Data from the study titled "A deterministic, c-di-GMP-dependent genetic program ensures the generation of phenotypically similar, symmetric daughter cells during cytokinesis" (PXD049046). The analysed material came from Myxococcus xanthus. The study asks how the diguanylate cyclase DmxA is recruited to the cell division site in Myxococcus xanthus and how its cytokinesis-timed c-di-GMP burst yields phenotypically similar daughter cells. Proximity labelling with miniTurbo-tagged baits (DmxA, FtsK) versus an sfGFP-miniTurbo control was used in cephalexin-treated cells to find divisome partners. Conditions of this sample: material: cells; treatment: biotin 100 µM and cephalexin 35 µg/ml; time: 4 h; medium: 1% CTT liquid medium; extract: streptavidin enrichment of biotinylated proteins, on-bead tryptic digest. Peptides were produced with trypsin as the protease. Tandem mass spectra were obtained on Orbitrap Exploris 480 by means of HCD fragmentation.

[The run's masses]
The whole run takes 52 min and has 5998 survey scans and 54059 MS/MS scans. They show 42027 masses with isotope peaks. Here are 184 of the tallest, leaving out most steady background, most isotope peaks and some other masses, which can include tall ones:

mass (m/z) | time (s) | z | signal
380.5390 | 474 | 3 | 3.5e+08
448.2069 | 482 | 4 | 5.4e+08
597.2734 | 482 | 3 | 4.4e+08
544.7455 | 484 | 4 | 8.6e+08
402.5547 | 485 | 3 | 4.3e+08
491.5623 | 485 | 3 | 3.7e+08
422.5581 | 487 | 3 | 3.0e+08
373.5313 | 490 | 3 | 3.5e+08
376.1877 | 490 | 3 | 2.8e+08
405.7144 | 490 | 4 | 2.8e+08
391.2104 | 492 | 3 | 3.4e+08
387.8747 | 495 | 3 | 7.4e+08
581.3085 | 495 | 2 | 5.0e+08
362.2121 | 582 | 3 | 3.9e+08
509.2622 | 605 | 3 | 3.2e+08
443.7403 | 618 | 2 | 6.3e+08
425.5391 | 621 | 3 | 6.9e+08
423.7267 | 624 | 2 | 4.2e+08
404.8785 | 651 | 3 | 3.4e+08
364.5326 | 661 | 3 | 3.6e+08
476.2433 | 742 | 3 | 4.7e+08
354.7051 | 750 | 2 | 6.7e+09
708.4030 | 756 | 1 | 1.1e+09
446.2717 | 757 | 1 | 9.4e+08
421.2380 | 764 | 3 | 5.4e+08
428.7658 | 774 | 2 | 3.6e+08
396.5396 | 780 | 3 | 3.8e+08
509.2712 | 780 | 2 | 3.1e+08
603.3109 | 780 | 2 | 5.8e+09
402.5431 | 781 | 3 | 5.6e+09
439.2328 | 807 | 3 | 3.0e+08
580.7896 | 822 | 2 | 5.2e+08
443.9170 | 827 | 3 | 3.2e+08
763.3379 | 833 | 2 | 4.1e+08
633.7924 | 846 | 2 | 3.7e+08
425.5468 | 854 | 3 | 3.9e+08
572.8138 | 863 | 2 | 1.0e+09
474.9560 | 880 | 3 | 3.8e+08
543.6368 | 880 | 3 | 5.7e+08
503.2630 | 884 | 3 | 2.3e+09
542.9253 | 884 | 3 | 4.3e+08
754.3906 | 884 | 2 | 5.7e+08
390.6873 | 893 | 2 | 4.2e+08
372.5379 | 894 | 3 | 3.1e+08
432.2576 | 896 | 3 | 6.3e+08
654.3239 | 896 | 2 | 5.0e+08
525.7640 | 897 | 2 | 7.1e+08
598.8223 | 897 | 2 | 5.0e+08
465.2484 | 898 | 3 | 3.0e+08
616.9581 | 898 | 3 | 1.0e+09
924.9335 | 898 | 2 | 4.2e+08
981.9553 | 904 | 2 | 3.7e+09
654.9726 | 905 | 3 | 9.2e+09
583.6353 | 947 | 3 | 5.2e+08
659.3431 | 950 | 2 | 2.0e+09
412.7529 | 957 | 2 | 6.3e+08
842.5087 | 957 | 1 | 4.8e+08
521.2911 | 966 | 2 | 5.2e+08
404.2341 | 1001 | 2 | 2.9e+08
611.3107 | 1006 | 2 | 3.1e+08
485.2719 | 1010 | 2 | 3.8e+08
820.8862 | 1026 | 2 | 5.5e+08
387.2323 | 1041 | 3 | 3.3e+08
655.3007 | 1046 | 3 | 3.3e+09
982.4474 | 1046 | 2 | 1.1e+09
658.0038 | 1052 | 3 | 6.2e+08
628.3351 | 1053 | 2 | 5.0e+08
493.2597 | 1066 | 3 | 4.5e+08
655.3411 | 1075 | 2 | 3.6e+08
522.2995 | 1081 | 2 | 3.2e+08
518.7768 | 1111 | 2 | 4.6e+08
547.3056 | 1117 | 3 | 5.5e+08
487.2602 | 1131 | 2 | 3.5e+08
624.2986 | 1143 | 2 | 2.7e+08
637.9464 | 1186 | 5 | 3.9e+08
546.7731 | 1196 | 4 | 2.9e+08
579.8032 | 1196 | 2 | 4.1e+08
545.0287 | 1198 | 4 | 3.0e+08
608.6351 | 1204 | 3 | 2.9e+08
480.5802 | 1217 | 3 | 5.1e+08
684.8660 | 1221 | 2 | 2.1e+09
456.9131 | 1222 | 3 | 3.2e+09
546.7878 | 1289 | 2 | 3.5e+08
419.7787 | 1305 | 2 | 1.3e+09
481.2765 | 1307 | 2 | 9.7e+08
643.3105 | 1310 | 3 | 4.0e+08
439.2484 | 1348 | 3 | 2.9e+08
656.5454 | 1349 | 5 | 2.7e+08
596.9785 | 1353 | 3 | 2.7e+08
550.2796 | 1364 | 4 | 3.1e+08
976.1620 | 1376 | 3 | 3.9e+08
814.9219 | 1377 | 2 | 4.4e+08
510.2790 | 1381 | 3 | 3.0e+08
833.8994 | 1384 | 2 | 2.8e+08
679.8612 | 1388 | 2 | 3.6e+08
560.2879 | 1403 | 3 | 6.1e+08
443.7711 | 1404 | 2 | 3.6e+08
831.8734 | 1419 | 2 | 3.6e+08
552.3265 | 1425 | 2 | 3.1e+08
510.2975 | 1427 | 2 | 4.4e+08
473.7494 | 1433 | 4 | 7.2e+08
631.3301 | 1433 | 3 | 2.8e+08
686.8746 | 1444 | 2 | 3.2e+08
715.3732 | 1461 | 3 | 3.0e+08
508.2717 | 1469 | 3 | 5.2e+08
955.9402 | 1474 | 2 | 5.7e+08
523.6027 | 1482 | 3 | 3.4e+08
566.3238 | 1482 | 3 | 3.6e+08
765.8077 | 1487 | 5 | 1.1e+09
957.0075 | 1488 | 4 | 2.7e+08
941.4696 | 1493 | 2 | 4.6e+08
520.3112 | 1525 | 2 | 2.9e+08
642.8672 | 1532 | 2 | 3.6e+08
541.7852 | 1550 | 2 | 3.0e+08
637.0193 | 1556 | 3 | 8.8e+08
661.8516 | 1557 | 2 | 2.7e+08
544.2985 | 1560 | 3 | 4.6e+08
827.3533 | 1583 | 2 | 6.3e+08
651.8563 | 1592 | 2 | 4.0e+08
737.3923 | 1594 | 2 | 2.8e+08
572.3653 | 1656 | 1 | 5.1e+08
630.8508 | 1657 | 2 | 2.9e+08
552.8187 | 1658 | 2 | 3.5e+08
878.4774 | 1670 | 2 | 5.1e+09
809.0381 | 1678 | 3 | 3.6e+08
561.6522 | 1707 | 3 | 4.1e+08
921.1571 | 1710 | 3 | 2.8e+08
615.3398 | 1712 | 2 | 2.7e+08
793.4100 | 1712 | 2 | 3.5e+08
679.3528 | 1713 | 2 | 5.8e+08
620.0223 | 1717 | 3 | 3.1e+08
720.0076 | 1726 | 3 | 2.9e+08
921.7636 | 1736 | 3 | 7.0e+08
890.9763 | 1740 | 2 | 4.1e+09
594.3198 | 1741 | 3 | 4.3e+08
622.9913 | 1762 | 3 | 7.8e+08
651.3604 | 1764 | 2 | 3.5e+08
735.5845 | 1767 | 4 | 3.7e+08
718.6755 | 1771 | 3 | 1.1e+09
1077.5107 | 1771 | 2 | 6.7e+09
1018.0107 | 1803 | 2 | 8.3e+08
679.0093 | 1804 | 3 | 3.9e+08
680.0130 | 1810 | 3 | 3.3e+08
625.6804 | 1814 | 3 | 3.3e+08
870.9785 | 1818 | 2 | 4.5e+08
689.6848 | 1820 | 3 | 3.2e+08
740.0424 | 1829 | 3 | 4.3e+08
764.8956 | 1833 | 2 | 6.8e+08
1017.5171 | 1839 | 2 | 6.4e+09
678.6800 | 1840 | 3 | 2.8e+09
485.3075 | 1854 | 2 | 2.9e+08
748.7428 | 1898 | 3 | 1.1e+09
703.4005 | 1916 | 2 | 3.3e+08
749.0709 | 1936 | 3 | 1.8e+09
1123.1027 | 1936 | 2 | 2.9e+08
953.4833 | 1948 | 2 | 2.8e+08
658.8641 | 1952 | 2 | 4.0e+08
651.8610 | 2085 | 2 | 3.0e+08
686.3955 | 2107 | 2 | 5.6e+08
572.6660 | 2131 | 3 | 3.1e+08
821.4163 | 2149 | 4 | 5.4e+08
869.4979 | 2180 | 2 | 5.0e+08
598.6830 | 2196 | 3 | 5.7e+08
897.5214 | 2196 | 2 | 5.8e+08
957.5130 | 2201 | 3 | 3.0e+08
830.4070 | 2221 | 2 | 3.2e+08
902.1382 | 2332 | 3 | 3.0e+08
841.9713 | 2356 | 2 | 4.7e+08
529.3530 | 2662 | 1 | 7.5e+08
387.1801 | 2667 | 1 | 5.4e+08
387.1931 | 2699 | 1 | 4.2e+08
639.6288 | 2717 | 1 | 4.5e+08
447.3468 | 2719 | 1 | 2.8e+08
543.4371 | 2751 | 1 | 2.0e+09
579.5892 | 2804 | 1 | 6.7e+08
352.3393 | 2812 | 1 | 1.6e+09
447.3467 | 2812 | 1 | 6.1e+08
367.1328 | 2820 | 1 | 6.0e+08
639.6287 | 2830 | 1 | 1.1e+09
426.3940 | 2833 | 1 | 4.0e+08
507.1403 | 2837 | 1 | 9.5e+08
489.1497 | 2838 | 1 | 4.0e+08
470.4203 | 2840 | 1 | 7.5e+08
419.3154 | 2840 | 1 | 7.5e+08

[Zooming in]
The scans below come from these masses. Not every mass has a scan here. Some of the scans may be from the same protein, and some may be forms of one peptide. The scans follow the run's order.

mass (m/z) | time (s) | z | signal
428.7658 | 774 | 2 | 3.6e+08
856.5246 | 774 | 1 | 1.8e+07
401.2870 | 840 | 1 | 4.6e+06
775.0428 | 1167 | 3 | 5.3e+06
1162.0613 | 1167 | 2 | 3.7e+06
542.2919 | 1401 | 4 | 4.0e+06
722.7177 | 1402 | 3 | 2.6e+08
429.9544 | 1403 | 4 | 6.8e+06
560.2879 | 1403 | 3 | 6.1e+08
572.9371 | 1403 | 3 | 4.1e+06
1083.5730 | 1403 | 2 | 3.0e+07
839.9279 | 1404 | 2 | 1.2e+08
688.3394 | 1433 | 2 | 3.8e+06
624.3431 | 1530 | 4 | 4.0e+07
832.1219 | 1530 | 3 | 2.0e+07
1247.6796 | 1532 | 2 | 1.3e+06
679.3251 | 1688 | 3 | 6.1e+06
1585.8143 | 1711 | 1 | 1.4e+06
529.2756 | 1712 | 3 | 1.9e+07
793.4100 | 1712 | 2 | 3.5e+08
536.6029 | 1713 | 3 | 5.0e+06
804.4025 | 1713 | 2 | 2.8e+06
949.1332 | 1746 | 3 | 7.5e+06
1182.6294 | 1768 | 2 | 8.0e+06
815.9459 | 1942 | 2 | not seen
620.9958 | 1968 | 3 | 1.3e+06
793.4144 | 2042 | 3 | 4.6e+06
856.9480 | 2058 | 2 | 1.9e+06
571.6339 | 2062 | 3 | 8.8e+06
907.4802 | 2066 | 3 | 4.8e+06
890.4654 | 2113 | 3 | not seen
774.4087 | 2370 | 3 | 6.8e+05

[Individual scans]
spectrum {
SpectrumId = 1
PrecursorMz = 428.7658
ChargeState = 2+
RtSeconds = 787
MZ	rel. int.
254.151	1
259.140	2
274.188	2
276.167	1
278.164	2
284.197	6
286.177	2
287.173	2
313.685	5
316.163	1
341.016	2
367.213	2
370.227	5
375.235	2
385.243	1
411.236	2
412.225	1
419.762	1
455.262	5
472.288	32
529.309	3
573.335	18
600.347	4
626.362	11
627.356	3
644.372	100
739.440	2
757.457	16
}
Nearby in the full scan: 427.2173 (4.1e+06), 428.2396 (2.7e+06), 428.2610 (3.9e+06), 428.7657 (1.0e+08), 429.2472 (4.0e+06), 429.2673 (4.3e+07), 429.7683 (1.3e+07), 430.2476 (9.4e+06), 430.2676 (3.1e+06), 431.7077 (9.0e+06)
Candidate peptides: {"VLATPVTR": 0.99}
Source protein: Dihydrolipoamide acetyltransferase component of pyruvate dehydrogenase complex (Q9X6X2)
Assignments:
259.140 → y2-NH3
276.167 → y2
278.164 → y5-H2O++
284.197 → b3
286.177 → internal-LAT
287.173 → y5++
313.685 → y6-H2O++
370.227 → y7-H2O++
375.235 → y3
385.243 → b4
419.762 → precursor-H2O++
455.262 → y4-NH3
472.288 → y4
573.335 → y5
626.362 → y6-H2O
644.372 → y6
739.440 → y7-H2O
757.457 → y7

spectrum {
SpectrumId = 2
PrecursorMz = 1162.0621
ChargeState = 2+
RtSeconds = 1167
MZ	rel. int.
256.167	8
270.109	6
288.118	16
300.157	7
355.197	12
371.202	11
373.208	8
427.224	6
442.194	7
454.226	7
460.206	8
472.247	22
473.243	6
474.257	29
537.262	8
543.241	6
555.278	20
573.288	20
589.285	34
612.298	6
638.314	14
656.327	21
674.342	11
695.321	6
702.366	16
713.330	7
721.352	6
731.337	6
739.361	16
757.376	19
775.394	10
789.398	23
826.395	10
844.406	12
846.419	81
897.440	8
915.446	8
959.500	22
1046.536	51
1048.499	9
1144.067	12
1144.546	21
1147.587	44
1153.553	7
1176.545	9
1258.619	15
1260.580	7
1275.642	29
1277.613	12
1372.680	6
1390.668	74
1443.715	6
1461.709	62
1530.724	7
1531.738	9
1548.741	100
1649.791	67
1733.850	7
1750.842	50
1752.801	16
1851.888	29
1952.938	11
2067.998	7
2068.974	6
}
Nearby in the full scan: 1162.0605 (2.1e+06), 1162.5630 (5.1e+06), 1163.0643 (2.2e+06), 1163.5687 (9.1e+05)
Candidate peptides: {"AIADTTTTSADQTSLGSLDTEPK": 0.99}
Source protein: Putative lipoprotein MlpA (mlpA, P38371)
Assignments:
256.167 → b3
270.109 → internal-ADT-H2O
288.118 → internal-ADT
300.157 → internal-IAD
355.197 → y3-H2O
373.208 → y3
454.226 → b5-H2O
472.247 → b5
474.257 → y4
555.278 → b6-H2O
573.288 → b6
589.285 → y5
656.327 → b7-H2O
674.342 → b7
702.366 → y6
757.376 → b8-H2O
775.394 → b8
789.398 → y7
844.406 → b9-H2O
846.419 → y8
915.446 → b10-H2O
959.500 → y9
1046.536 → y10
1048.499 → b11
1147.587 → y11
1153.553 → precursor-NH3++
1176.545 → b12
1258.619 → y12-NH3
1260.580 → b13-NH3
1275.642 → y12
1372.680 → y13-H2O
1390.668 → y13
1443.715 → y14-H2O
1461.709 → y14
1530.724 → y15-H2O
1531.738 → y15-NH3
1548.741 → y15
1649.791 → y16
1750.842 → y17
1851.888 → y18
1952.938 → y19

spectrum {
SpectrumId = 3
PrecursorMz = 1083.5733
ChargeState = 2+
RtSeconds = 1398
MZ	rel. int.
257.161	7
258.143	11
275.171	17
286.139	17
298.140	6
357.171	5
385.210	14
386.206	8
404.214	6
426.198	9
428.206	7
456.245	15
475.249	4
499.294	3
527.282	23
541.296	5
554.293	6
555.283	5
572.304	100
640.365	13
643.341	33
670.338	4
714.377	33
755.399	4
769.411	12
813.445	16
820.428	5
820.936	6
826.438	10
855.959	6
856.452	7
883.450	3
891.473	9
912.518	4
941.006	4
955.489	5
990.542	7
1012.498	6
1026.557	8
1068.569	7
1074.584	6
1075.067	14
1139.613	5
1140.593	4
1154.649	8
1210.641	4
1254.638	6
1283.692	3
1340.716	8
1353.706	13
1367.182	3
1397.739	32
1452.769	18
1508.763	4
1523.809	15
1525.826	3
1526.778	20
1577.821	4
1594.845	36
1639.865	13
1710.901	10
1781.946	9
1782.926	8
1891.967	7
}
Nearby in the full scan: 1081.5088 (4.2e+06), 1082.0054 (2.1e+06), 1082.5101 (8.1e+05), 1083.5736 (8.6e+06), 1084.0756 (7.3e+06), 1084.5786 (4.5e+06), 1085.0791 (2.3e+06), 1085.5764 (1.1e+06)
Candidate peptides: {"ADVVAALEGGEKNVVAAPAEQK": 0.99}
Source protein: Dihydrolipoamide acetyltransferase component of pyruvate dehydrogenase complex (Q9X6X2)
Assignments:
257.161 → y2-H2O
258.143 → a3
275.171 → y2
286.139 → b3
298.140 → internal-PAE
385.210 → b4
386.206 → y3-H2O
404.214 → y3
426.198 → internal-PAEQ
456.245 → b5
475.249 → y4
527.282 → b6
554.293 → y5-H2O
555.283 → y5-NH3
572.304 → y5
640.365 → b7
643.341 → y6
714.377 → y7
769.411 → b8
813.445 → y8
820.428 → y16++
820.936 → y16++ isotope
826.438 → b9
855.959 → y17++
883.450 → b10
891.473 → y18++
912.518 → y9
941.006 → y19++
990.542 → y20++
1012.498 → b11
1026.557 → y10
1075.067 → precursor-NH3++
1140.593 → b12
1154.649 → y11
1254.638 → b13
1283.692 → y12
1340.716 → y13
1353.706 → b14
1397.739 → y14
1452.769 → b15
1508.763 → y15-H2O
1523.809 → b16
1526.778 → y15
1577.821 → b17-NH3
1594.845 → b17
1639.865 → y16
1710.901 → y17
1781.946 → y18
1891.967 → b20

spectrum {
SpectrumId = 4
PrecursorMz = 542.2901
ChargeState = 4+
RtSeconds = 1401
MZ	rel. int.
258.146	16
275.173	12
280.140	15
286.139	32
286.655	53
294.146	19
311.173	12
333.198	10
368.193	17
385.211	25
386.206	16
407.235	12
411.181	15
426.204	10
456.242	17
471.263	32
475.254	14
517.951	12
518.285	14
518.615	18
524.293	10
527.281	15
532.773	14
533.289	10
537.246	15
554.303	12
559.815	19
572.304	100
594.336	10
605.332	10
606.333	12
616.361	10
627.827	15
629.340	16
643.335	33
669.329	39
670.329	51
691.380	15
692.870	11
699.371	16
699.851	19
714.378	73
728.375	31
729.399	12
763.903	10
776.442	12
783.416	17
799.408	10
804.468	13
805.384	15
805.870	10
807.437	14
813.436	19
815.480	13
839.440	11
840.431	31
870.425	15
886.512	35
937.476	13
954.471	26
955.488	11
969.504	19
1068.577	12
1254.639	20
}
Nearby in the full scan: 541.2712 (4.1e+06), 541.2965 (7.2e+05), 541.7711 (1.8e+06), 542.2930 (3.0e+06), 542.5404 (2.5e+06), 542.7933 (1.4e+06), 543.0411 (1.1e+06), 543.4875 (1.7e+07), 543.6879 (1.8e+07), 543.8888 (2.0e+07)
The same neutral mass as scan 3, in a different charge state and at about the same time. The peaks in common include scan 3's b6, b13, y2, y4, y5, y6, y7 and y8.
Candidate peptides: {"ADVVAALEGGEKNVVAAPAEQK": 0.99}
Source protein: Dihydrolipoamide acetyltransferase component of pyruvate dehydrogenase complex (Q9X6X2)
Assignments:
258.146 → a3
275.173 → y2
286.139 → b3
286.655 → y5++
311.173 → internal-AAPA
385.211 → b4
386.206 → y3-H2O
407.235 → y8++
456.242 → b5
475.254 → y4
527.281 → b6
554.303 → y5-H2O
572.304 → y5
627.827 → b13++
643.335 → y6
699.371 → y14++
714.378 → y7
763.903 → y15++
813.436 → y8
937.476 → b20-H2O++
1254.639 → b13

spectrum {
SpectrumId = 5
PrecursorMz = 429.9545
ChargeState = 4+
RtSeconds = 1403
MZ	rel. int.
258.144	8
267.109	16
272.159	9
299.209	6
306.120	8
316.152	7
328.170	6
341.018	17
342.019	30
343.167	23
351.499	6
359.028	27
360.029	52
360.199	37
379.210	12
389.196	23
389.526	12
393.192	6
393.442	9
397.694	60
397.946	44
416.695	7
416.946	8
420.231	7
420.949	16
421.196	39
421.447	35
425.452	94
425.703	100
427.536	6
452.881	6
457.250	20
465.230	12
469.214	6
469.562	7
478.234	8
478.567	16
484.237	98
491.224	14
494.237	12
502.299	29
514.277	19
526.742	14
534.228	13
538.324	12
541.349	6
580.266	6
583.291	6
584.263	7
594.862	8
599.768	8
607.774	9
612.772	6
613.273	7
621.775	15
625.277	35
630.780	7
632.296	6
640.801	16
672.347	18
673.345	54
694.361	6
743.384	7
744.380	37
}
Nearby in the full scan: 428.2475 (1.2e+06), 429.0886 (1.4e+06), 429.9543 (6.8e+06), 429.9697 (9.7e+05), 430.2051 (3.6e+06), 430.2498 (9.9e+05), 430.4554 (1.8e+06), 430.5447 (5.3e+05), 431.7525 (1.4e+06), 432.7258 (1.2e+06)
Candidate peptides: no confident match

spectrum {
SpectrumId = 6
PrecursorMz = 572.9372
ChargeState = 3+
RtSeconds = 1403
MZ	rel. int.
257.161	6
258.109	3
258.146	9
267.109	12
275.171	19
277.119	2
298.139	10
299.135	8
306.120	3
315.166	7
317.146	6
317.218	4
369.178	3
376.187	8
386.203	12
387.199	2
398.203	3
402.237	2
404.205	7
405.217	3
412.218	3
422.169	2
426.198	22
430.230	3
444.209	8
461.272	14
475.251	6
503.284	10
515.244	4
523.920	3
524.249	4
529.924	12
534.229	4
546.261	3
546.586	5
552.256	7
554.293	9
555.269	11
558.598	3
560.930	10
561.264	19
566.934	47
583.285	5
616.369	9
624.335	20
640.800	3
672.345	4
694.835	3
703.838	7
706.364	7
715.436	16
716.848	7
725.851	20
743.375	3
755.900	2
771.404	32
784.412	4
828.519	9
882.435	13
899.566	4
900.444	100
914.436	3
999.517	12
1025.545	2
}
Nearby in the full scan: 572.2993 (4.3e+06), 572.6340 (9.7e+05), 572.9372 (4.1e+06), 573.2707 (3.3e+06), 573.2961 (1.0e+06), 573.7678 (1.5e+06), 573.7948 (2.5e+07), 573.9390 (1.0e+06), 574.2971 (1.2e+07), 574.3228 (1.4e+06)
Candidate peptides: no reliable match

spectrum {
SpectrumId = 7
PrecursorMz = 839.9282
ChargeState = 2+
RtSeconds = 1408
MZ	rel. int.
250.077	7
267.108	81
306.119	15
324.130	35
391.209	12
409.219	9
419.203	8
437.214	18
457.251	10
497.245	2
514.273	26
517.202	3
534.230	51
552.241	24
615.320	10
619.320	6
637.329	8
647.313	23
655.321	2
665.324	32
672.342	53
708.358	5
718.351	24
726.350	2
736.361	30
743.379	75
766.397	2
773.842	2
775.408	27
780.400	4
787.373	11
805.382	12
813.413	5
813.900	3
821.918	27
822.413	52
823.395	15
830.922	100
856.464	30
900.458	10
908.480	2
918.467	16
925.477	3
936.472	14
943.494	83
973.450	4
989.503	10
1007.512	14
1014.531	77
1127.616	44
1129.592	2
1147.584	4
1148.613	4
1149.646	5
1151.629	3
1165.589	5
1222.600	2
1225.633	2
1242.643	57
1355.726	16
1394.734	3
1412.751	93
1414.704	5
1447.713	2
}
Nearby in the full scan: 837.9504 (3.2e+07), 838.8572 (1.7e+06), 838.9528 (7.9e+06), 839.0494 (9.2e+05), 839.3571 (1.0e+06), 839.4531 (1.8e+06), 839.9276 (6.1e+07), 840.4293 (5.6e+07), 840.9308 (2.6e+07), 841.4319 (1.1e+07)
Candidate peptides: {"EHGLDLASIAGTGPQGR": 0.99}
Source protein: Dihydrolipoamide acetyltransferase component of pyruvate dehydrogenase complex (Q9X6X2)
Assignments:
267.108 → b2
306.119 → b3-H2O
324.130 → b3
409.219 → a4
419.203 → b4-H2O
437.214 → b4
457.251 → y4
497.245 → y5-NH3
514.273 → y5
534.230 → b5-H2O
552.241 → b5
615.320 → y6
637.329 → a6
647.313 → b6-H2O
655.321 → y7-NH3
665.324 → b6
672.342 → y7
718.351 → b7-H2O
726.350 → y8-NH3
736.361 → b7
743.379 → y8
766.397 → y16-H2O++
775.408 → y16++
805.382 → b8-H2O
823.395 → b8
830.922 → precursor-H2O++
856.464 → y9
908.480 → a9
918.467 → b9-H2O
925.477 → y10-H2O
936.472 → b9
943.494 → y10
989.503 → b10-H2O
1007.512 → b10
1014.531 → y11
1127.616 → y12
1165.589 → b12
1222.600 → b13
1242.643 → y13
1355.726 → y14
1394.734 → y15-H2O
1412.751 → y15
1447.713 → b15

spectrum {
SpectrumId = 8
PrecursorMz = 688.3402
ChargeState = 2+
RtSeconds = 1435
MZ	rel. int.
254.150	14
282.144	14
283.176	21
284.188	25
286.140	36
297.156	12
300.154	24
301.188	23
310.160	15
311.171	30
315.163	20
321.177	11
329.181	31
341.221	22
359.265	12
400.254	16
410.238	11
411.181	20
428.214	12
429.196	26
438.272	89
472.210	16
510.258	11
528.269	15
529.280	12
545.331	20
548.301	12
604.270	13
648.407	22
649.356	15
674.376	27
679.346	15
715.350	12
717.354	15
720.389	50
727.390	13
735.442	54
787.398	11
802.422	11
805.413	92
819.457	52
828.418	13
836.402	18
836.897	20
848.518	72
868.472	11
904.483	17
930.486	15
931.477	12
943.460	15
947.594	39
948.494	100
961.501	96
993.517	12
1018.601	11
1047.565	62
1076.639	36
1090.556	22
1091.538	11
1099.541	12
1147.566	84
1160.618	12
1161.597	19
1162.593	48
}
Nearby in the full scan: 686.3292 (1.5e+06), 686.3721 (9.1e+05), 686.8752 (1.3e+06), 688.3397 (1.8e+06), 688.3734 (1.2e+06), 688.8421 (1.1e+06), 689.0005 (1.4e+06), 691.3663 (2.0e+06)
Candidate peptides: {"DLGEGVMEGELVK": 0.99}
Source protein: Dihydrolipoamide acetyltransferase component of pyruvate dehydrogenase complex (Q9X6X2)
Assignments:
282.144 → internal-LGE-H2O
286.140 → b3
300.154 → internal-LGE
329.181 → y6-NH3++
359.265 → y3
429.196 → internal-EGEL
472.210 → b5
545.331 → y5
674.376 → y6
679.346 → precursor-H2O++
787.398 → y7-H2O
805.413 → y7
904.483 → y8
961.501 → y9
1090.556 → y10
1147.566 → y11

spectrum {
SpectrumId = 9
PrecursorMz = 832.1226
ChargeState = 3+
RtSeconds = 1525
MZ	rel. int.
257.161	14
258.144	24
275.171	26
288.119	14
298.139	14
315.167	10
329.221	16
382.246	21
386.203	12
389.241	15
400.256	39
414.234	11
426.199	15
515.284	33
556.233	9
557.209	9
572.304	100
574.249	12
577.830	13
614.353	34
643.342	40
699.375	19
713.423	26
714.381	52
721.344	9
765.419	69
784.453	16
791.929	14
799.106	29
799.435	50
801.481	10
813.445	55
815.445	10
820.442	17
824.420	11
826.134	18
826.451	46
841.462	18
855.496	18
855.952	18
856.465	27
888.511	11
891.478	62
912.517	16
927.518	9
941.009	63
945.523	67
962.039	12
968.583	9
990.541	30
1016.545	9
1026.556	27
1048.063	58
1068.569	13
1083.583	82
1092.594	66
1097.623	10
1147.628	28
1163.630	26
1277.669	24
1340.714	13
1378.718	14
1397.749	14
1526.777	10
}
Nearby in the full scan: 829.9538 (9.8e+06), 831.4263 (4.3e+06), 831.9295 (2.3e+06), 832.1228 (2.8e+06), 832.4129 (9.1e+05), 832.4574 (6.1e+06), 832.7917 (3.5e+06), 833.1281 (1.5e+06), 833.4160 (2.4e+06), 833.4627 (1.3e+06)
Compared with scan 3, this peptide measures about 328.21 Da heavier. Recurring here: scan 3's y10, y14, y15, y16++, y17++, y18++, y19++ and y20++. Moved by the same mass: that scan's b3 to 614.353 (b6 here), b4 to 713.423 (b7 here), b5 to 784.453 (b8 here), b6 to 855.496 (b9 here), b7 to 968.583 (b10 here).
Candidate peptides: {"VTKADVVAALEGGEKNVVAAPAEQK": 0.99}
Source protein: Dihydrolipoamide acetyltransferase component of pyruvate dehydrogenase complex (Q9X6X2)
Assignments:
257.161 → y2-H2O
258.144 → b5++
275.171 → y2
298.139 → internal-PAE
315.167 → internal-KAD
329.221 → b3
382.246 → b4-H2O
386.203 → y3-H2O
400.256 → b4
414.234 → internal-KADV
426.199 → internal-PAEQ
515.284 → b5
572.304 → y5
577.830 → b12++
614.353 → b6
643.342 → y6
699.375 → y14++
713.423 → b7
714.381 → y7
765.419 → y23+++
784.453 → b8
791.929 → b16++
799.106 → y24+++
799.435 → y24+++ isotope
813.445 → y8
820.442 → y16++
826.134 → precursor-H2O+++
826.451 → precursor-NH3+++
841.462 → b17++
855.496 → b9
855.952 → y17++
891.478 → y18++
912.517 → y9
941.009 → y19++
962.039 → b20++
968.583 → b10
990.541 → y20++
1026.556 → y10
1048.063 → y21++
1083.583 → y22++
1097.623 → b11
1147.628 → y23++
1340.714 → b14
1397.749 → y14
1526.777 → y15

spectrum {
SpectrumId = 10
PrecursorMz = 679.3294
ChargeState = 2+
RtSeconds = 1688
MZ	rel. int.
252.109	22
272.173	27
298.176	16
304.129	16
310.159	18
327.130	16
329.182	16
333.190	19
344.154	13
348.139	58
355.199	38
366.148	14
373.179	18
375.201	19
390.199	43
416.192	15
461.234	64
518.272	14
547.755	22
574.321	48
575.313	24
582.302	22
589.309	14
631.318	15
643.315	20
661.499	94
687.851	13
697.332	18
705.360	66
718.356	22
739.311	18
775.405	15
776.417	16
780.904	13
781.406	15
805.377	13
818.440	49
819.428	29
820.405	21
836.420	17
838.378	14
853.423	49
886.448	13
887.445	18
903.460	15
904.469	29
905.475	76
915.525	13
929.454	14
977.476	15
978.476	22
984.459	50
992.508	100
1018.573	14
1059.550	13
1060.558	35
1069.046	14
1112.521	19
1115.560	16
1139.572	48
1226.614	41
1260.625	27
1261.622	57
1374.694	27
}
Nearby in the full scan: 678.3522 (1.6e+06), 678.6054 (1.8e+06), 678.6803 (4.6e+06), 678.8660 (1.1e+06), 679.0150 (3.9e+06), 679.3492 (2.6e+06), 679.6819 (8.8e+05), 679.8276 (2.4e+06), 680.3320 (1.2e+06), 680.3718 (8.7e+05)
Candidate peptides: {"MSFSSLMLANEK": 0.99}
Source protein: L-serine dehydratase (HNV28_11860, A0A7Y4IGV1)
Assignments:
348.139 → b3-H2O
366.148 → b3
390.199 → y3
461.234 → y4
574.321 → y5
705.360 → y6
818.440 → y7
905.475 → y8
992.508 → y9
1139.572 → y10
1226.614 → y11
Probably mixed in: INTQWLLTSGTTEANAWK, 3+, precursor 678.68. Ions: b3 329.182, y2 333.190, y4 518.272, y5 589.309, b5 643.315, y6 718.356

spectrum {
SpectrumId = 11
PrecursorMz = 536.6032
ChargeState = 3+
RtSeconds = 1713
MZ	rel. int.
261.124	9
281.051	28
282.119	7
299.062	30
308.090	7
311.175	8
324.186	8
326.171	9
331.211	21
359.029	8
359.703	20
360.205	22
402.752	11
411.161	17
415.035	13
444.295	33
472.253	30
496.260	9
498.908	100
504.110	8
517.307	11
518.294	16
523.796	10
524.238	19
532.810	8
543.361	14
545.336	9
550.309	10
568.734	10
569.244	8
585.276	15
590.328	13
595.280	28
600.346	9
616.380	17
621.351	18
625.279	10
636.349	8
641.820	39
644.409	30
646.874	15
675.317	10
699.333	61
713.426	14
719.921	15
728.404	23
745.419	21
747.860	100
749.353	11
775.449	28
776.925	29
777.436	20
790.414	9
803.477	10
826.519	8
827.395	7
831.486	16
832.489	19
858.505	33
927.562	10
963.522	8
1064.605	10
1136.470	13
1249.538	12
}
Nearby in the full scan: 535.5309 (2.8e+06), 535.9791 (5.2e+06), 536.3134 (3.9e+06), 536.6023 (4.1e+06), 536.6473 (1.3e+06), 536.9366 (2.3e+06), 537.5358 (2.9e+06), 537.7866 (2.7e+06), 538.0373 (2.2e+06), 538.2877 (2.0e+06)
Candidate peptides: {"LPDLGEGVMEGELVK plus a sodium ion in place of a proton (+21.982 Da), site not determined": 0.90}
Source protein: Dihydrolipoamide acetyltransferase component of pyruvate dehydrogenase complex (Q9X6X2)
Assignments:
326.171 → b3
498.908 → y14+++
585.276 → y11++
641.820 → y12++
699.333 → y13++
747.860 → y14++
827.395 → y7
1249.538 → b12

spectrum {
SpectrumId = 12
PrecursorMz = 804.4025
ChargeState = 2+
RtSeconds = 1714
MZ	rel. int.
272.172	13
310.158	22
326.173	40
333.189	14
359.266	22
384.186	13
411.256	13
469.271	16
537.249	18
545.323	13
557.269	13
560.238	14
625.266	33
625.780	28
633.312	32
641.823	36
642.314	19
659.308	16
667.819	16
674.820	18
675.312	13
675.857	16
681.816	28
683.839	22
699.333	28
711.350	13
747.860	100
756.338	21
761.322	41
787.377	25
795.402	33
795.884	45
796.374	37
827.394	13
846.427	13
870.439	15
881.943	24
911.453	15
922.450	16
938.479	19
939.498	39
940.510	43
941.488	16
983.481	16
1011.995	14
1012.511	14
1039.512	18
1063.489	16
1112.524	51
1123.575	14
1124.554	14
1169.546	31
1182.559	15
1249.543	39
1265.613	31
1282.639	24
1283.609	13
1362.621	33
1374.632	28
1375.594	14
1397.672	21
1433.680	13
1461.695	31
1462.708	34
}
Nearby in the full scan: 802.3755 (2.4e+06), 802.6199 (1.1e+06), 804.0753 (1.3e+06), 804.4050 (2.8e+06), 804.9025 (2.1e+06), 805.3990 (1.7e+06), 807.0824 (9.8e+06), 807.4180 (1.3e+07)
The same neutral mass as scan 11, at another charge and at about the same time. Shared peaks include scan 11's b3, b12, y7, y12++, y13++ and y14++.
Candidate peptides: {"LPDLGEGVMEGELVK plus a sodium ion in place of a proton (+21.982 Da), site not determined": 0.90}
Source protein: Dihydrolipoamide acetyltransferase component of pyruvate dehydrogenase complex (Q9X6X2)
Assignments:
326.173 → b3
359.266 → y3
545.323 → y5
633.312 → y12-NH3++
641.823 → y12++
699.333 → y13++
747.860 → y14++
795.402 → precursor-H2O++
795.884 → precursor-NH3++
827.394 → y7
983.481 → y9
1063.489 → b10
1112.524 → y10
1169.546 → y11
1249.543 → b12
1265.613 → y12-NH3
1282.639 → y12
1362.621 → b13
1397.672 → y13
1461.695 → b14
1462.708 → b14 isotope

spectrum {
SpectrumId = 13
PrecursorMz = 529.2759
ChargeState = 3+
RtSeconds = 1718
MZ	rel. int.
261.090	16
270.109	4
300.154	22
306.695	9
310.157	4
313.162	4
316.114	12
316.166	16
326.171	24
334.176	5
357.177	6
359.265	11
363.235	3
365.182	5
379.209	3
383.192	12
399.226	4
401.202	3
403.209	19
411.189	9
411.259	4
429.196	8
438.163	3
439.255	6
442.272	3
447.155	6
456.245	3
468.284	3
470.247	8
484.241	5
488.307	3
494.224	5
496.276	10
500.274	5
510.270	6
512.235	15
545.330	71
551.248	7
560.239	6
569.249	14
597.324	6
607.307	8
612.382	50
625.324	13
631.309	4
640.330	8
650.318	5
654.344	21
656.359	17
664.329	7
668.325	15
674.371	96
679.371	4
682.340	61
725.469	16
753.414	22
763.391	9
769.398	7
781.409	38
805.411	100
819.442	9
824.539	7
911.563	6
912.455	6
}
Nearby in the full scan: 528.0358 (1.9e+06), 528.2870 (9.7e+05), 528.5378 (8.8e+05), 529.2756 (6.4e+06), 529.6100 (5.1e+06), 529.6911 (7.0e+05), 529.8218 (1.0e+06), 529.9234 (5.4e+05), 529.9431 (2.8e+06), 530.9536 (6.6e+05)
Relative to scan 12, this peptide measures about 21.98 Da lighter. The peaks in common include scan 12's b3, y3 and y5. Moved by the same mass: that scan's y7 to 805.411.
Candidate peptides: {"LPDLGEGVMEGELVK": 0.98}
Source protein: Dihydrolipoamide acetyltransferase component of pyruvate dehydrogenase complex (Q9X6X2)
Assignments:
261.090 → internal-ME
300.154 → internal-LGE
316.114 → internal-EGE
326.171 → b3
357.177 → internal-LGEG
359.265 → y3
383.192 → internal-PDLG
399.226 → internal-GELV
403.209 → y7++
411.259 → a4
429.196 → internal-EGEL
439.255 → b4
447.155 → internal-MEGE
468.284 → a5
488.307 → y4
496.276 → b5
512.235 → internal-PDLGE
545.330 → y5
597.324 → a6
607.307 → b6-H2O
625.324 → b6
654.344 → a7
656.359 → y6-H2O
664.329 → b7-H2O
674.371 → y6
682.340 → b7
753.414 → a8
763.391 → b8-H2O
781.409 → b8
805.411 → y7
912.455 → b9

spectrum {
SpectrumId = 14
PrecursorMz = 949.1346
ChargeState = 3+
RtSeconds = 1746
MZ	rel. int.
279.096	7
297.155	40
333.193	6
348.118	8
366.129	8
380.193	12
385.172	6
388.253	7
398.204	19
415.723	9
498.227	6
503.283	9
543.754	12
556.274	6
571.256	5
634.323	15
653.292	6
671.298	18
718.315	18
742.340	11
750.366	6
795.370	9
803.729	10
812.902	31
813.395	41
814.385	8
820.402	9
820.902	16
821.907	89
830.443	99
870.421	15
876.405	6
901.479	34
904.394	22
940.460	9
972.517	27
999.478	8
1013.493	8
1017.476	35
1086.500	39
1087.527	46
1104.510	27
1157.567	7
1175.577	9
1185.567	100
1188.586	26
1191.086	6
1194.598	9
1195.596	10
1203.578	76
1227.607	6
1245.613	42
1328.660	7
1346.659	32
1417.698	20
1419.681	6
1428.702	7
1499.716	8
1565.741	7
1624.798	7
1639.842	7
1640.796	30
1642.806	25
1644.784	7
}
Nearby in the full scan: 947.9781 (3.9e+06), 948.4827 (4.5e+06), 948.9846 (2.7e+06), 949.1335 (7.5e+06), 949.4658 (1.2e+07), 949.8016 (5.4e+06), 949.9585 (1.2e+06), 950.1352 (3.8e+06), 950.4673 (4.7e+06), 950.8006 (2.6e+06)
Candidate peptides: {"TASTHGYWLSVPQATGTDAAPVMDQLK": 0.99}
Source protein: DUF3341 domain-containing protein (BHS09_30425, A0A4Y6D2V2)
Assignments:
297.155 → internal-PQA
388.253 → y3
398.204 → internal-PQAT
415.723 → y7++
498.227 → b5
503.283 → y4
543.754 → b10-H2O++
556.274 → internal-PQATGT
571.256 → internal-PVMDQ
634.323 → y5
718.315 → b7
750.366 → b14++
812.902 → y16-H2O++
813.395 → y16-NH3++
820.402 → b16-H2O++
820.902 → b16-H2O++ isotope
821.907 → y16++
830.443 → y7
901.479 → y8
904.394 → b8
972.517 → y9
1017.476 → b9
1086.500 → b10-H2O
1104.510 → b10
1175.577 → a11
1185.567 → b11-H2O
1188.586 → y11
1203.578 → b11
1227.607 → y12-H2O
1245.613 → y12
1328.660 → y13-H2O
1346.659 → y13
1417.698 → y14
1499.716 → b14
1624.798 → y16-H2O
1642.806 → y16

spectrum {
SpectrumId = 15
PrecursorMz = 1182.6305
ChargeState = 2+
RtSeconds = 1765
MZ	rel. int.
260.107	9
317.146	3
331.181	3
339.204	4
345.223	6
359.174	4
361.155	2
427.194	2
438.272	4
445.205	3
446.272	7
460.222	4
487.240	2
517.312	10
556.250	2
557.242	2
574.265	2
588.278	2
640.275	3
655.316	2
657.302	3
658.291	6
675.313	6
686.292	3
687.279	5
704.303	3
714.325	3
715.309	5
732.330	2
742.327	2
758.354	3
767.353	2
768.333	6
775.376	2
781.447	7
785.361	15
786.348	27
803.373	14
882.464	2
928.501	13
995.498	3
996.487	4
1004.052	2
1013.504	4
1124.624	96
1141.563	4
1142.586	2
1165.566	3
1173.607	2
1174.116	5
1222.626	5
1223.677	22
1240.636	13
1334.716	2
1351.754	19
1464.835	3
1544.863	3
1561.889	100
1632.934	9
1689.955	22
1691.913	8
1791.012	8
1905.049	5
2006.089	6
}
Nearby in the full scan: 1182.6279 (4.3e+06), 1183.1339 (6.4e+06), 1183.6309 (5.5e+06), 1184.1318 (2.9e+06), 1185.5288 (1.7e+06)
Candidate peptides: no reliable match

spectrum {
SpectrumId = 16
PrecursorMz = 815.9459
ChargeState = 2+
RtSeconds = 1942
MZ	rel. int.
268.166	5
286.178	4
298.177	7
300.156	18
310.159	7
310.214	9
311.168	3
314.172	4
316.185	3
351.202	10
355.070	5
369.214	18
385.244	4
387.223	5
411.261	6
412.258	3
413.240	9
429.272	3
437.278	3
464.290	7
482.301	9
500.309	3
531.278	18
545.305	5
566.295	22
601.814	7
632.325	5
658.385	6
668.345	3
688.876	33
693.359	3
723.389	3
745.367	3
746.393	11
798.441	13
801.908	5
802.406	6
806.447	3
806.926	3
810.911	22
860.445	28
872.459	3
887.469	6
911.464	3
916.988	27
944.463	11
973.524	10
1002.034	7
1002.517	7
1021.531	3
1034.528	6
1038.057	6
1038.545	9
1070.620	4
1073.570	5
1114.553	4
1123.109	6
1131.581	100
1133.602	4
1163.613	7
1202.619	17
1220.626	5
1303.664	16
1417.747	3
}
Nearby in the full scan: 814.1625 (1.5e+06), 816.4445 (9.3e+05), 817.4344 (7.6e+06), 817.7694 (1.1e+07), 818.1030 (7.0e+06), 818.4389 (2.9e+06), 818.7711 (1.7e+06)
Candidate peptides: {"LTLTAPFNDLAAVER": 0.99}
Source protein: Glutamate-1-semialdehyde 2,1-aminomutase (hemL, Q1DFA7)
Assignments:
268.166 → internal-LTA-H2O
286.178 → internal-LTA
298.177 → internal-TLT-H2O
300.156 → internal-DLA
310.214 → b3-H2O
316.185 → internal-TLT
387.223 → internal-TLTA
411.261 → b4-H2O
429.272 → b4
482.301 → b5-H2O
500.309 → b5
545.305 → y5
566.295 → y10++
601.814 → y11++
658.385 → y6
887.469 → y8
1034.528 → y9
1114.553 → y10-NH3
1131.581 → y10
1202.619 → y11
1303.664 → y12

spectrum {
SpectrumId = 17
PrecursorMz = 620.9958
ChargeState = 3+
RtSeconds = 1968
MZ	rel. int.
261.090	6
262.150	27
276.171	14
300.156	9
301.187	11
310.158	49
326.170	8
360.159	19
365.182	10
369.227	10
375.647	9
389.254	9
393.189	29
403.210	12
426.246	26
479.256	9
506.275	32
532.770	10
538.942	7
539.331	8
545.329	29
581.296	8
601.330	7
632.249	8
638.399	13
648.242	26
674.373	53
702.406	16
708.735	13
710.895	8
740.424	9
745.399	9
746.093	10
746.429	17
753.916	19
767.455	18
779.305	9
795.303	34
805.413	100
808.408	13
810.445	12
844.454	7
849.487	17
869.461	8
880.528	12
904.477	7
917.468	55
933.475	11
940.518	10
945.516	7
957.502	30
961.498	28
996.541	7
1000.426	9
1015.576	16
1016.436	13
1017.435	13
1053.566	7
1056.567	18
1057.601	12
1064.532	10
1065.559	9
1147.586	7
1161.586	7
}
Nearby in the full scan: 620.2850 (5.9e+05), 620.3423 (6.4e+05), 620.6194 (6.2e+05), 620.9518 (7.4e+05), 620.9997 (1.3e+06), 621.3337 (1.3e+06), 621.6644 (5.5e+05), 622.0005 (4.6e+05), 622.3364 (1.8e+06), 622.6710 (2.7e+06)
Compared with scan 13, the neutral mass is about 275.16 Da heavier. Shared peaks include that scan's y5, y6, y7 and y7++. Moved by the same mass: that scan's b3 to 601.330 (b5 here), b7 to 957.502 (b9 here), b8 to 1056.567 (b10 here).
Candidate peptides: {"FKLPDLGEGVMEGELVK": 0.99}
Source protein: Dihydrolipoamide acetyltransferase component of pyruvate dehydrogenase complex (Q9X6X2)
Assignments:
276.171 → b2
300.156 → internal-LGE
326.170 → internal-LPD
360.159 → internal-VME
389.254 → b3
403.210 → y7++
479.256 → b9++
545.329 → y5
601.330 → b5
674.373 → y6
805.413 → y7
808.408 → b15++
904.477 → y8
957.502 → b9
961.498 → y9
1056.567 → b10

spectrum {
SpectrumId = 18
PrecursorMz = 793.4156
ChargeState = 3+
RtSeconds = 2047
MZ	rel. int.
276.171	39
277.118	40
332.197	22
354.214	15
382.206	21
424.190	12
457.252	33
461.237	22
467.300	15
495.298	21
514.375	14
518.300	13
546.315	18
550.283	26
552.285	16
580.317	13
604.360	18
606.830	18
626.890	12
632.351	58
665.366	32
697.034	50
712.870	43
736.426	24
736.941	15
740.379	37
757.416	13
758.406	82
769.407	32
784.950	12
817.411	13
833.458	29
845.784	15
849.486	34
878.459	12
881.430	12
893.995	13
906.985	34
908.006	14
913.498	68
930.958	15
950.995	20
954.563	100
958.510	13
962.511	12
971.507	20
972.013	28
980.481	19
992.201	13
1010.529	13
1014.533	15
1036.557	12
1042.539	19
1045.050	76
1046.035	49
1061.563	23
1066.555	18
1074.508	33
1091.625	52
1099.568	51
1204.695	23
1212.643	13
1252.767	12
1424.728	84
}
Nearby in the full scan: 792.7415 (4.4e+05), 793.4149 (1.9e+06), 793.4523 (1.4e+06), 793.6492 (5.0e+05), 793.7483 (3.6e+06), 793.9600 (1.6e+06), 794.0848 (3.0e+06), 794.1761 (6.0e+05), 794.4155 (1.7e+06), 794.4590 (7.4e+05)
Candidate peptides: no reliable match

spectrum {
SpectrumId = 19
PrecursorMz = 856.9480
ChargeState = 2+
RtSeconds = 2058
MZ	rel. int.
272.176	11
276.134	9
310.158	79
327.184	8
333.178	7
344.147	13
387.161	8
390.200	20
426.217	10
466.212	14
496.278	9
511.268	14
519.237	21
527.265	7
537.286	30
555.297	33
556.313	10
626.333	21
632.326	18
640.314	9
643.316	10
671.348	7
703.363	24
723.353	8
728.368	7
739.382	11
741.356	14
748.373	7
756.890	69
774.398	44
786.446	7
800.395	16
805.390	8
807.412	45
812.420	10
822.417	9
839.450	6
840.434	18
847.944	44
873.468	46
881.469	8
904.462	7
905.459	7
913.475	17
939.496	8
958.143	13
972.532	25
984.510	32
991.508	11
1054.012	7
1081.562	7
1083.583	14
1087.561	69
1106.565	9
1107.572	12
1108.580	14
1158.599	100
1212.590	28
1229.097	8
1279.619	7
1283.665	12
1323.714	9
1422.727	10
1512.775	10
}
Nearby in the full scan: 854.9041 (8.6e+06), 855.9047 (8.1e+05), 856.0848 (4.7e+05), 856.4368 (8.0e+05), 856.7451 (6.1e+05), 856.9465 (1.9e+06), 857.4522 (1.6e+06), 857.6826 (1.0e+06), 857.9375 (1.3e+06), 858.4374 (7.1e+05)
Candidate peptides: {"VTK(+226.08)ADVVAALEGGEK": 0.90}
Source protein: Dihydrolipoamide acetyltransferase component of pyruvate dehydrogenase complex (Q9X6X2)
Assignments:
333.178 → y3
390.200 → y4
426.217 → internal-K(+226.08)A
519.237 → y5
527.265 → internal-TK(+226.08)A
537.286 → b3-H2O
555.297 → b3
626.333 → b4
632.326 → y6
640.314 → internal-K(+226.08)ADV
703.363 → y7
723.353 → b5-H2O
741.356 → b5
748.373 → y13-NH3++
756.890 → y13++
774.398 → y8
807.412 → y14++
822.417 → b6-H2O
840.434 → b6
847.944 → precursor-H2O++
873.468 → y9
939.496 → b7
972.532 → y10
1081.562 → b9
1087.561 → y11
1158.599 → y12
1512.775 → y13

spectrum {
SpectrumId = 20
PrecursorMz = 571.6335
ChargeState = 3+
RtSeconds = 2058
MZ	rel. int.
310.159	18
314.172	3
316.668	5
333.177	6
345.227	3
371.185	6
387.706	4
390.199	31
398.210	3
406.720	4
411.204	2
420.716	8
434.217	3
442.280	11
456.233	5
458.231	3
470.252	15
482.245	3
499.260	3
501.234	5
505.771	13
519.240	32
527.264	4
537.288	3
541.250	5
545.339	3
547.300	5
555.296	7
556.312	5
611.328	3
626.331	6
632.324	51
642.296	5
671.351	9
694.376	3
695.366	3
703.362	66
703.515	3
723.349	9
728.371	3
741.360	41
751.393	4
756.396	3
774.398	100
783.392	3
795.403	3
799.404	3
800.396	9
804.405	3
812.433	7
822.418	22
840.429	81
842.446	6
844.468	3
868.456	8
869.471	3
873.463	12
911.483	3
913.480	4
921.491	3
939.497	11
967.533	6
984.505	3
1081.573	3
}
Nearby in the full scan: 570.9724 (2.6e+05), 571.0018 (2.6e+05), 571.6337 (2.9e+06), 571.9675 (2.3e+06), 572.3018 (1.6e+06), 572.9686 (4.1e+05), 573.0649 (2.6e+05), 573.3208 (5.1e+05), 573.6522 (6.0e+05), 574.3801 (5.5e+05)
Same neutral mass as scan 19, at another charge and at about the same time. Recurring here: scan 19's b9, y3, y4, y5, y6, y7, y8 and y9.
Candidate peptides: {"VTK(+226.08)ADVVAALEGGEK": 0.80}
Source protein: Dihydrolipoamide acetyltransferase component of pyruvate dehydrogenase complex (Q9X6X2), if the peptide is right
Assignments:
314.172 → internal-DVV
316.668 → y6++
333.177 → y3
371.185 → b5++
387.706 → y8++
390.199 → y4
420.716 → b6++
470.252 → b7++
501.234 → y5-H2O
505.771 → b8++
519.240 → y5
527.264 → internal-TK(+226.08)A
537.288 → b3-H2O
555.296 → b3
626.331 → b4
632.324 → y6
642.296 → internal-TK(+226.08)AD
703.362 → y7
723.349 → b5-H2O
741.360 → b5
756.396 → y8-H2O
774.398 → y8
812.433 → a6
822.418 → b6-H2O
840.429 → b6
873.463 → y9
921.491 → b7-H2O
939.497 → b7
1081.573 → b9

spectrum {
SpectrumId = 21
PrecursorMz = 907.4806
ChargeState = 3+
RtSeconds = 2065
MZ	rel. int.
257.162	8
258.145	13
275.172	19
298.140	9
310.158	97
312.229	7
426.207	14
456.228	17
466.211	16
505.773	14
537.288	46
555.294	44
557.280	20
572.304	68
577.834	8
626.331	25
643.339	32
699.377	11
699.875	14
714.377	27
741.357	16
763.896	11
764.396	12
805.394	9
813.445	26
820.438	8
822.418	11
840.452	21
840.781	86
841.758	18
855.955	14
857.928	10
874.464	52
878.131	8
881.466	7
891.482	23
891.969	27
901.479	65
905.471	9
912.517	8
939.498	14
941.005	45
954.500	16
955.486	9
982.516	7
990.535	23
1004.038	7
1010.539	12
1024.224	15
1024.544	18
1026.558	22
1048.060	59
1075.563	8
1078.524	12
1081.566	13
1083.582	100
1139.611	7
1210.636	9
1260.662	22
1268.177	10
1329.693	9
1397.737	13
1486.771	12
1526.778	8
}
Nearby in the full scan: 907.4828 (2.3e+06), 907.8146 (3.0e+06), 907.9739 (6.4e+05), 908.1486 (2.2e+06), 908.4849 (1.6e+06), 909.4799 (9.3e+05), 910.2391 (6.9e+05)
Against scan 9, this peptide measures about 226.07 Da heavier. Recurring here: that scan's y15, y16++, y17++, y18++, y19++, y20++, y21++ and y22++. Moved by the same mass: that scan's b3 to 555.294, b4 to 626.331, b5 to 741.357, b7 to 939.498, b8 to 1010.539.
Candidate peptides: {"VTK(+226.08)ADVVAALEGGEKNVVAAPAEQK": 0.90}
Source protein: Dihydrolipoamide acetyltransferase component of pyruvate dehydrogenase complex (Q9X6X2)
Assignments:
257.162 → y2-H2O
258.145 → y2-NH3
275.172 → y2
298.140 → internal-PAE
456.228 → internal-TK(+226.08)
505.773 → b8++
537.288 → b3-H2O
555.294 → b3
572.304 → y5
577.834 → y11++
626.331 → b4
643.339 → y6
699.377 → y14++
699.875 → y14++ isotope
714.377 → y7
741.357 → b5
763.896 → y15++
764.396 → y15++ isotope
813.445 → y8
820.438 → y16++
822.418 → b6-H2O
840.781 → y23+++
855.955 → y17++
874.464 → y24+++
891.482 → y18++
901.479 → precursor-H2O+++
912.517 → y9
939.498 → b7
941.005 → y19++
954.500 → b17++
990.535 → y20++
1004.038 → b18++
1010.539 → b8
1026.558 → y10
1048.060 → y21++
1081.566 → b9
1083.582 → y22++
1260.662 → y23++
1397.737 → y14
1526.778 → y15

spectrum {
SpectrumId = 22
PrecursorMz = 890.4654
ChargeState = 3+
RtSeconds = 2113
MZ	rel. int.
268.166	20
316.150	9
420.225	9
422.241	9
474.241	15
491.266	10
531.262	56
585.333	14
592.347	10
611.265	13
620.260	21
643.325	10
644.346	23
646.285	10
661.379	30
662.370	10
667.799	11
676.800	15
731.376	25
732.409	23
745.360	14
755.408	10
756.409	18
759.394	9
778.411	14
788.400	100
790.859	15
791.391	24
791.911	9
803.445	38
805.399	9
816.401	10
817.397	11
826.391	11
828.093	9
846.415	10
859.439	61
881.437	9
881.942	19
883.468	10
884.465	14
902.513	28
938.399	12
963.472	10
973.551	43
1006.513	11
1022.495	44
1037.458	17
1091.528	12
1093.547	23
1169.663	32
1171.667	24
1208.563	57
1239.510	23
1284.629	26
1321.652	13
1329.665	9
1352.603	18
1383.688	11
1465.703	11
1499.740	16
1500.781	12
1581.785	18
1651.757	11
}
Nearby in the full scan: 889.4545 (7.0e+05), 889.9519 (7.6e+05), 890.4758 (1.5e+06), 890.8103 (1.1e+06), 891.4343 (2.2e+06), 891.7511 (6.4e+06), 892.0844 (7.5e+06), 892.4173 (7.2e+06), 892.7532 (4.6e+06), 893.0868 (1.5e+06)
Candidate peptides: {"VAPAGPVYQSGTLSGN(+0.98)PVAVAAGLAC(+57.02)LK": 0.70, "VAPAGPVYQSGTLSGNPVAVAAGLAC(+57.02)LK picked at isotope +1": 0.10, "VAPAGPVYQ(+0.98)SGTLSGNPVAVAAGLAC(+57.02)LK": 0.05}
Source protein: Glutamate-1-semialdehyde 2,1-aminomutase (hemL, Q1DFA7)
Assignments for the leading candidate:
268.166 → b3
420.225 → y3
422.241 → internal-PAGPV
474.241 → y4-NH3
491.266 → y4
585.333 → y12++
592.347 → b7
644.346 → y6-NH3
661.379 → y6
732.409 → y7
755.408 → b8
803.445 → y8
883.468 → b9
884.465 → precursor-H2O+++
902.513 → y9
973.551 → y10
1169.663 → y12

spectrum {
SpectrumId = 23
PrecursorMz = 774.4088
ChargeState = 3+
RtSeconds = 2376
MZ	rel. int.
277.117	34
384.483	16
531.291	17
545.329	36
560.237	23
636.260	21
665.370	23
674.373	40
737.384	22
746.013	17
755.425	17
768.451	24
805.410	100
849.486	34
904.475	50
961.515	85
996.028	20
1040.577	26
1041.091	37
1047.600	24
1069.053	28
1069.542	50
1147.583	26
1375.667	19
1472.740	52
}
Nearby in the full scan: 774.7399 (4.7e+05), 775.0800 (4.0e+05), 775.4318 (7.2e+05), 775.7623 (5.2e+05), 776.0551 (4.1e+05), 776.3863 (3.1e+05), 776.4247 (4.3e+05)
Relative to scan 17, the neutral mass is about 460.24 Da heavier. Recurring here: scan 17's y5, y6, y7, y8 and y9. Shifted by that mass: scan 17's b3 to 849.486 (b7 here).
Candidate peptides: {"AIFEFKLPDLGEGVMEGELVK": 0.99}
Source protein: Dihydrolipoamide acetyltransferase component of pyruvate dehydrogenase complex (Q9X6X2)
Assignments:
277.117 → internal-FE
531.291 → b9++
545.329 → y5
674.373 → y6
805.410 → y7
849.486 → b7
904.475 → y8
961.515 → y9
1069.053 → y19++
1147.583 → y11
1375.667 → y13
1472.740 → y14

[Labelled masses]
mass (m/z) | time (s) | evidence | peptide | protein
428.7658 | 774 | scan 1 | VLATPVTR | Dihydrolipoamide acetyltransferase component of pyruvate dehydrogenase complex (Q9X6X2)
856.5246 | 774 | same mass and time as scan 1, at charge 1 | VLATPVTR | Dihydrolipoamide acetyltransferase component of pyruvate dehydrogenase complex (Q9X6X2)
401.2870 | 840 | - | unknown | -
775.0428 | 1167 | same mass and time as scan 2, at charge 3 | AIADTTTTSADQTSLGSLDTEPK | mlpA
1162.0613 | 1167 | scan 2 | AIADTTTTSADQTSLGSLDTEPK | mlpA
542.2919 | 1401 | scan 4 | ADVVAALEGGEKNVVAAPAEQK | Dihydrolipoamide acetyltransferase component of pyruvate dehydrogenase complex (Q9X6X2)
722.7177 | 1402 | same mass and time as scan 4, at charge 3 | ADVVAALEGGEKNVVAAPAEQK | Dihydrolipoamide acetyltransferase component of pyruvate dehydrogenase complex (Q9X6X2)
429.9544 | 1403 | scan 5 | unknown | -
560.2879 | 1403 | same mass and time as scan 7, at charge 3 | EHGLDLASIAGTGPQGR | Dihydrolipoamide acetyltransferase component of pyruvate dehydrogenase complex (Q9X6X2)
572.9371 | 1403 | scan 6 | unknown | -
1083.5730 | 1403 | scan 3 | ADVVAALEGGEKNVVAAPAEQK | Dihydrolipoamide acetyltransferase component of pyruvate dehydrogenase complex (Q9X6X2)
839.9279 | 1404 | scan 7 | EHGLDLASIAGTGPQGR | Dihydrolipoamide acetyltransferase component of pyruvate dehydrogenase complex (Q9X6X2)
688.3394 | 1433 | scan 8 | DLGEGVMEGELVK | Dihydrolipoamide acetyltransferase component of pyruvate dehydrogenase complex (Q9X6X2)
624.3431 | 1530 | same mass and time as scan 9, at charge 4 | VTKADVVAALEGGEKNVVAAPAEQK | Dihydrolipoamide acetyltransferase component of pyruvate dehydrogenase complex (Q9X6X2)
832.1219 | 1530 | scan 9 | VTKADVVAALEGGEKNVVAAPAEQK | Dihydrolipoamide acetyltransferase component of pyruvate dehydrogenase complex (Q9X6X2)
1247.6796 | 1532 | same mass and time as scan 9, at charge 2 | VTKADVVAALEGGEKNVVAAPAEQK | Dihydrolipoamide acetyltransferase component of pyruvate dehydrogenase complex (Q9X6X2)
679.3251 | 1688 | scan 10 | MSFSSLMLANEK | L-serine dehydratase (A0A7Y4IGV1)
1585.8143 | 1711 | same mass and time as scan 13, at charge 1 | LPDLGEGVMEGELVK | Dihydrolipoamide acetyltransferase component of pyruvate dehydrogenase complex (Q9X6X2)
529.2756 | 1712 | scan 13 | LPDLGEGVMEGELVK | Dihydrolipoamide acetyltransferase component of pyruvate dehydrogenase complex (Q9X6X2)
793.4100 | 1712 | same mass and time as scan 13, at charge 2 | LPDLGEGVMEGELVK | Dihydrolipoamide acetyltransferase component of pyruvate dehydrogenase complex (Q9X6X2)
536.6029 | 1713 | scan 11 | LPDLGEGVMEGELVK and a sodium ion in place of a proton (+21.982 Da), position not fixed by the fragments | Dihydrolipoamide acetyltransferase component of pyruvate dehydrogenase complex (Q9X6X2)
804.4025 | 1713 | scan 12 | LPDLGEGVMEGELVK with a sodium ion in place of a proton (+21.982 Da); the site is not settled | Dihydrolipoamide acetyltransferase component of pyruvate dehydrogenase complex (Q9X6X2)
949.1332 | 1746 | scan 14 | TASTHGYWLSVPQATGTDAAPVMDQLK | DUF3341 domain-containing protein (A0A4Y6D2V2)
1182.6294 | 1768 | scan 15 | unknown | -
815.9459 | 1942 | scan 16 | LTLTAPFNDLAAVER | hemL
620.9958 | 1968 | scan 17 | FKLPDLGEGVMEGELVK | Dihydrolipoamide acetyltransferase component of pyruvate dehydrogenase complex (Q9X6X2)
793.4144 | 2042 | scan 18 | unknown | -
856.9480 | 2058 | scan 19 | VTK(+226.08)ADVVAALEGGEK | Dihydrolipoamide acetyltransferase component of pyruvate dehydrogenase complex (Q9X6X2)
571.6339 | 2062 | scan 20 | VTK(+226.08)ADVVAALEGGEK (uncertain) | Dihydrolipoamide acetyltransferase component of pyruvate dehydrogenase complex (Q9X6X2), if the peptide is right
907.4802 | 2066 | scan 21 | VTK(+226.08)ADVVAALEGGEKNVVAAPAEQK | Dihydrolipoamide acetyltransferase component of pyruvate dehydrogenase complex (Q9X6X2)
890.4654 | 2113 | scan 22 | VAPAGPVYQSGTLSGN(+0.98)PVAVAAGLAC(+57.02)LK (modification uncertain) | hemL
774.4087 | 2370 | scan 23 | AIFEFKLPDLGEGVMEGELVK | Dihydrolipoamide acetyltransferase component of pyruvate dehydrogenase complex (Q9X6X2)

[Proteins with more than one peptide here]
- Scans 1, 3, 4, 7, 8, 9, 11, 12, 13, 17, 19, 21 and 23: 9 peptides of Dihydrolipoamide acetyltransferase component of pyruvate dehydrogenase complex (Q9X6X2). These scans cover residues 2-22, 116-123 and 128-169 of its 416 residues. Scan 20 may belong here too.
- Scans 16 and 22: 2 peptides of Glutamate-1-semialdehyde 2,1-aminomutase (hemL, Q1DFA7). These scans cover residues 177-191 and 288-315 of its 431 residues.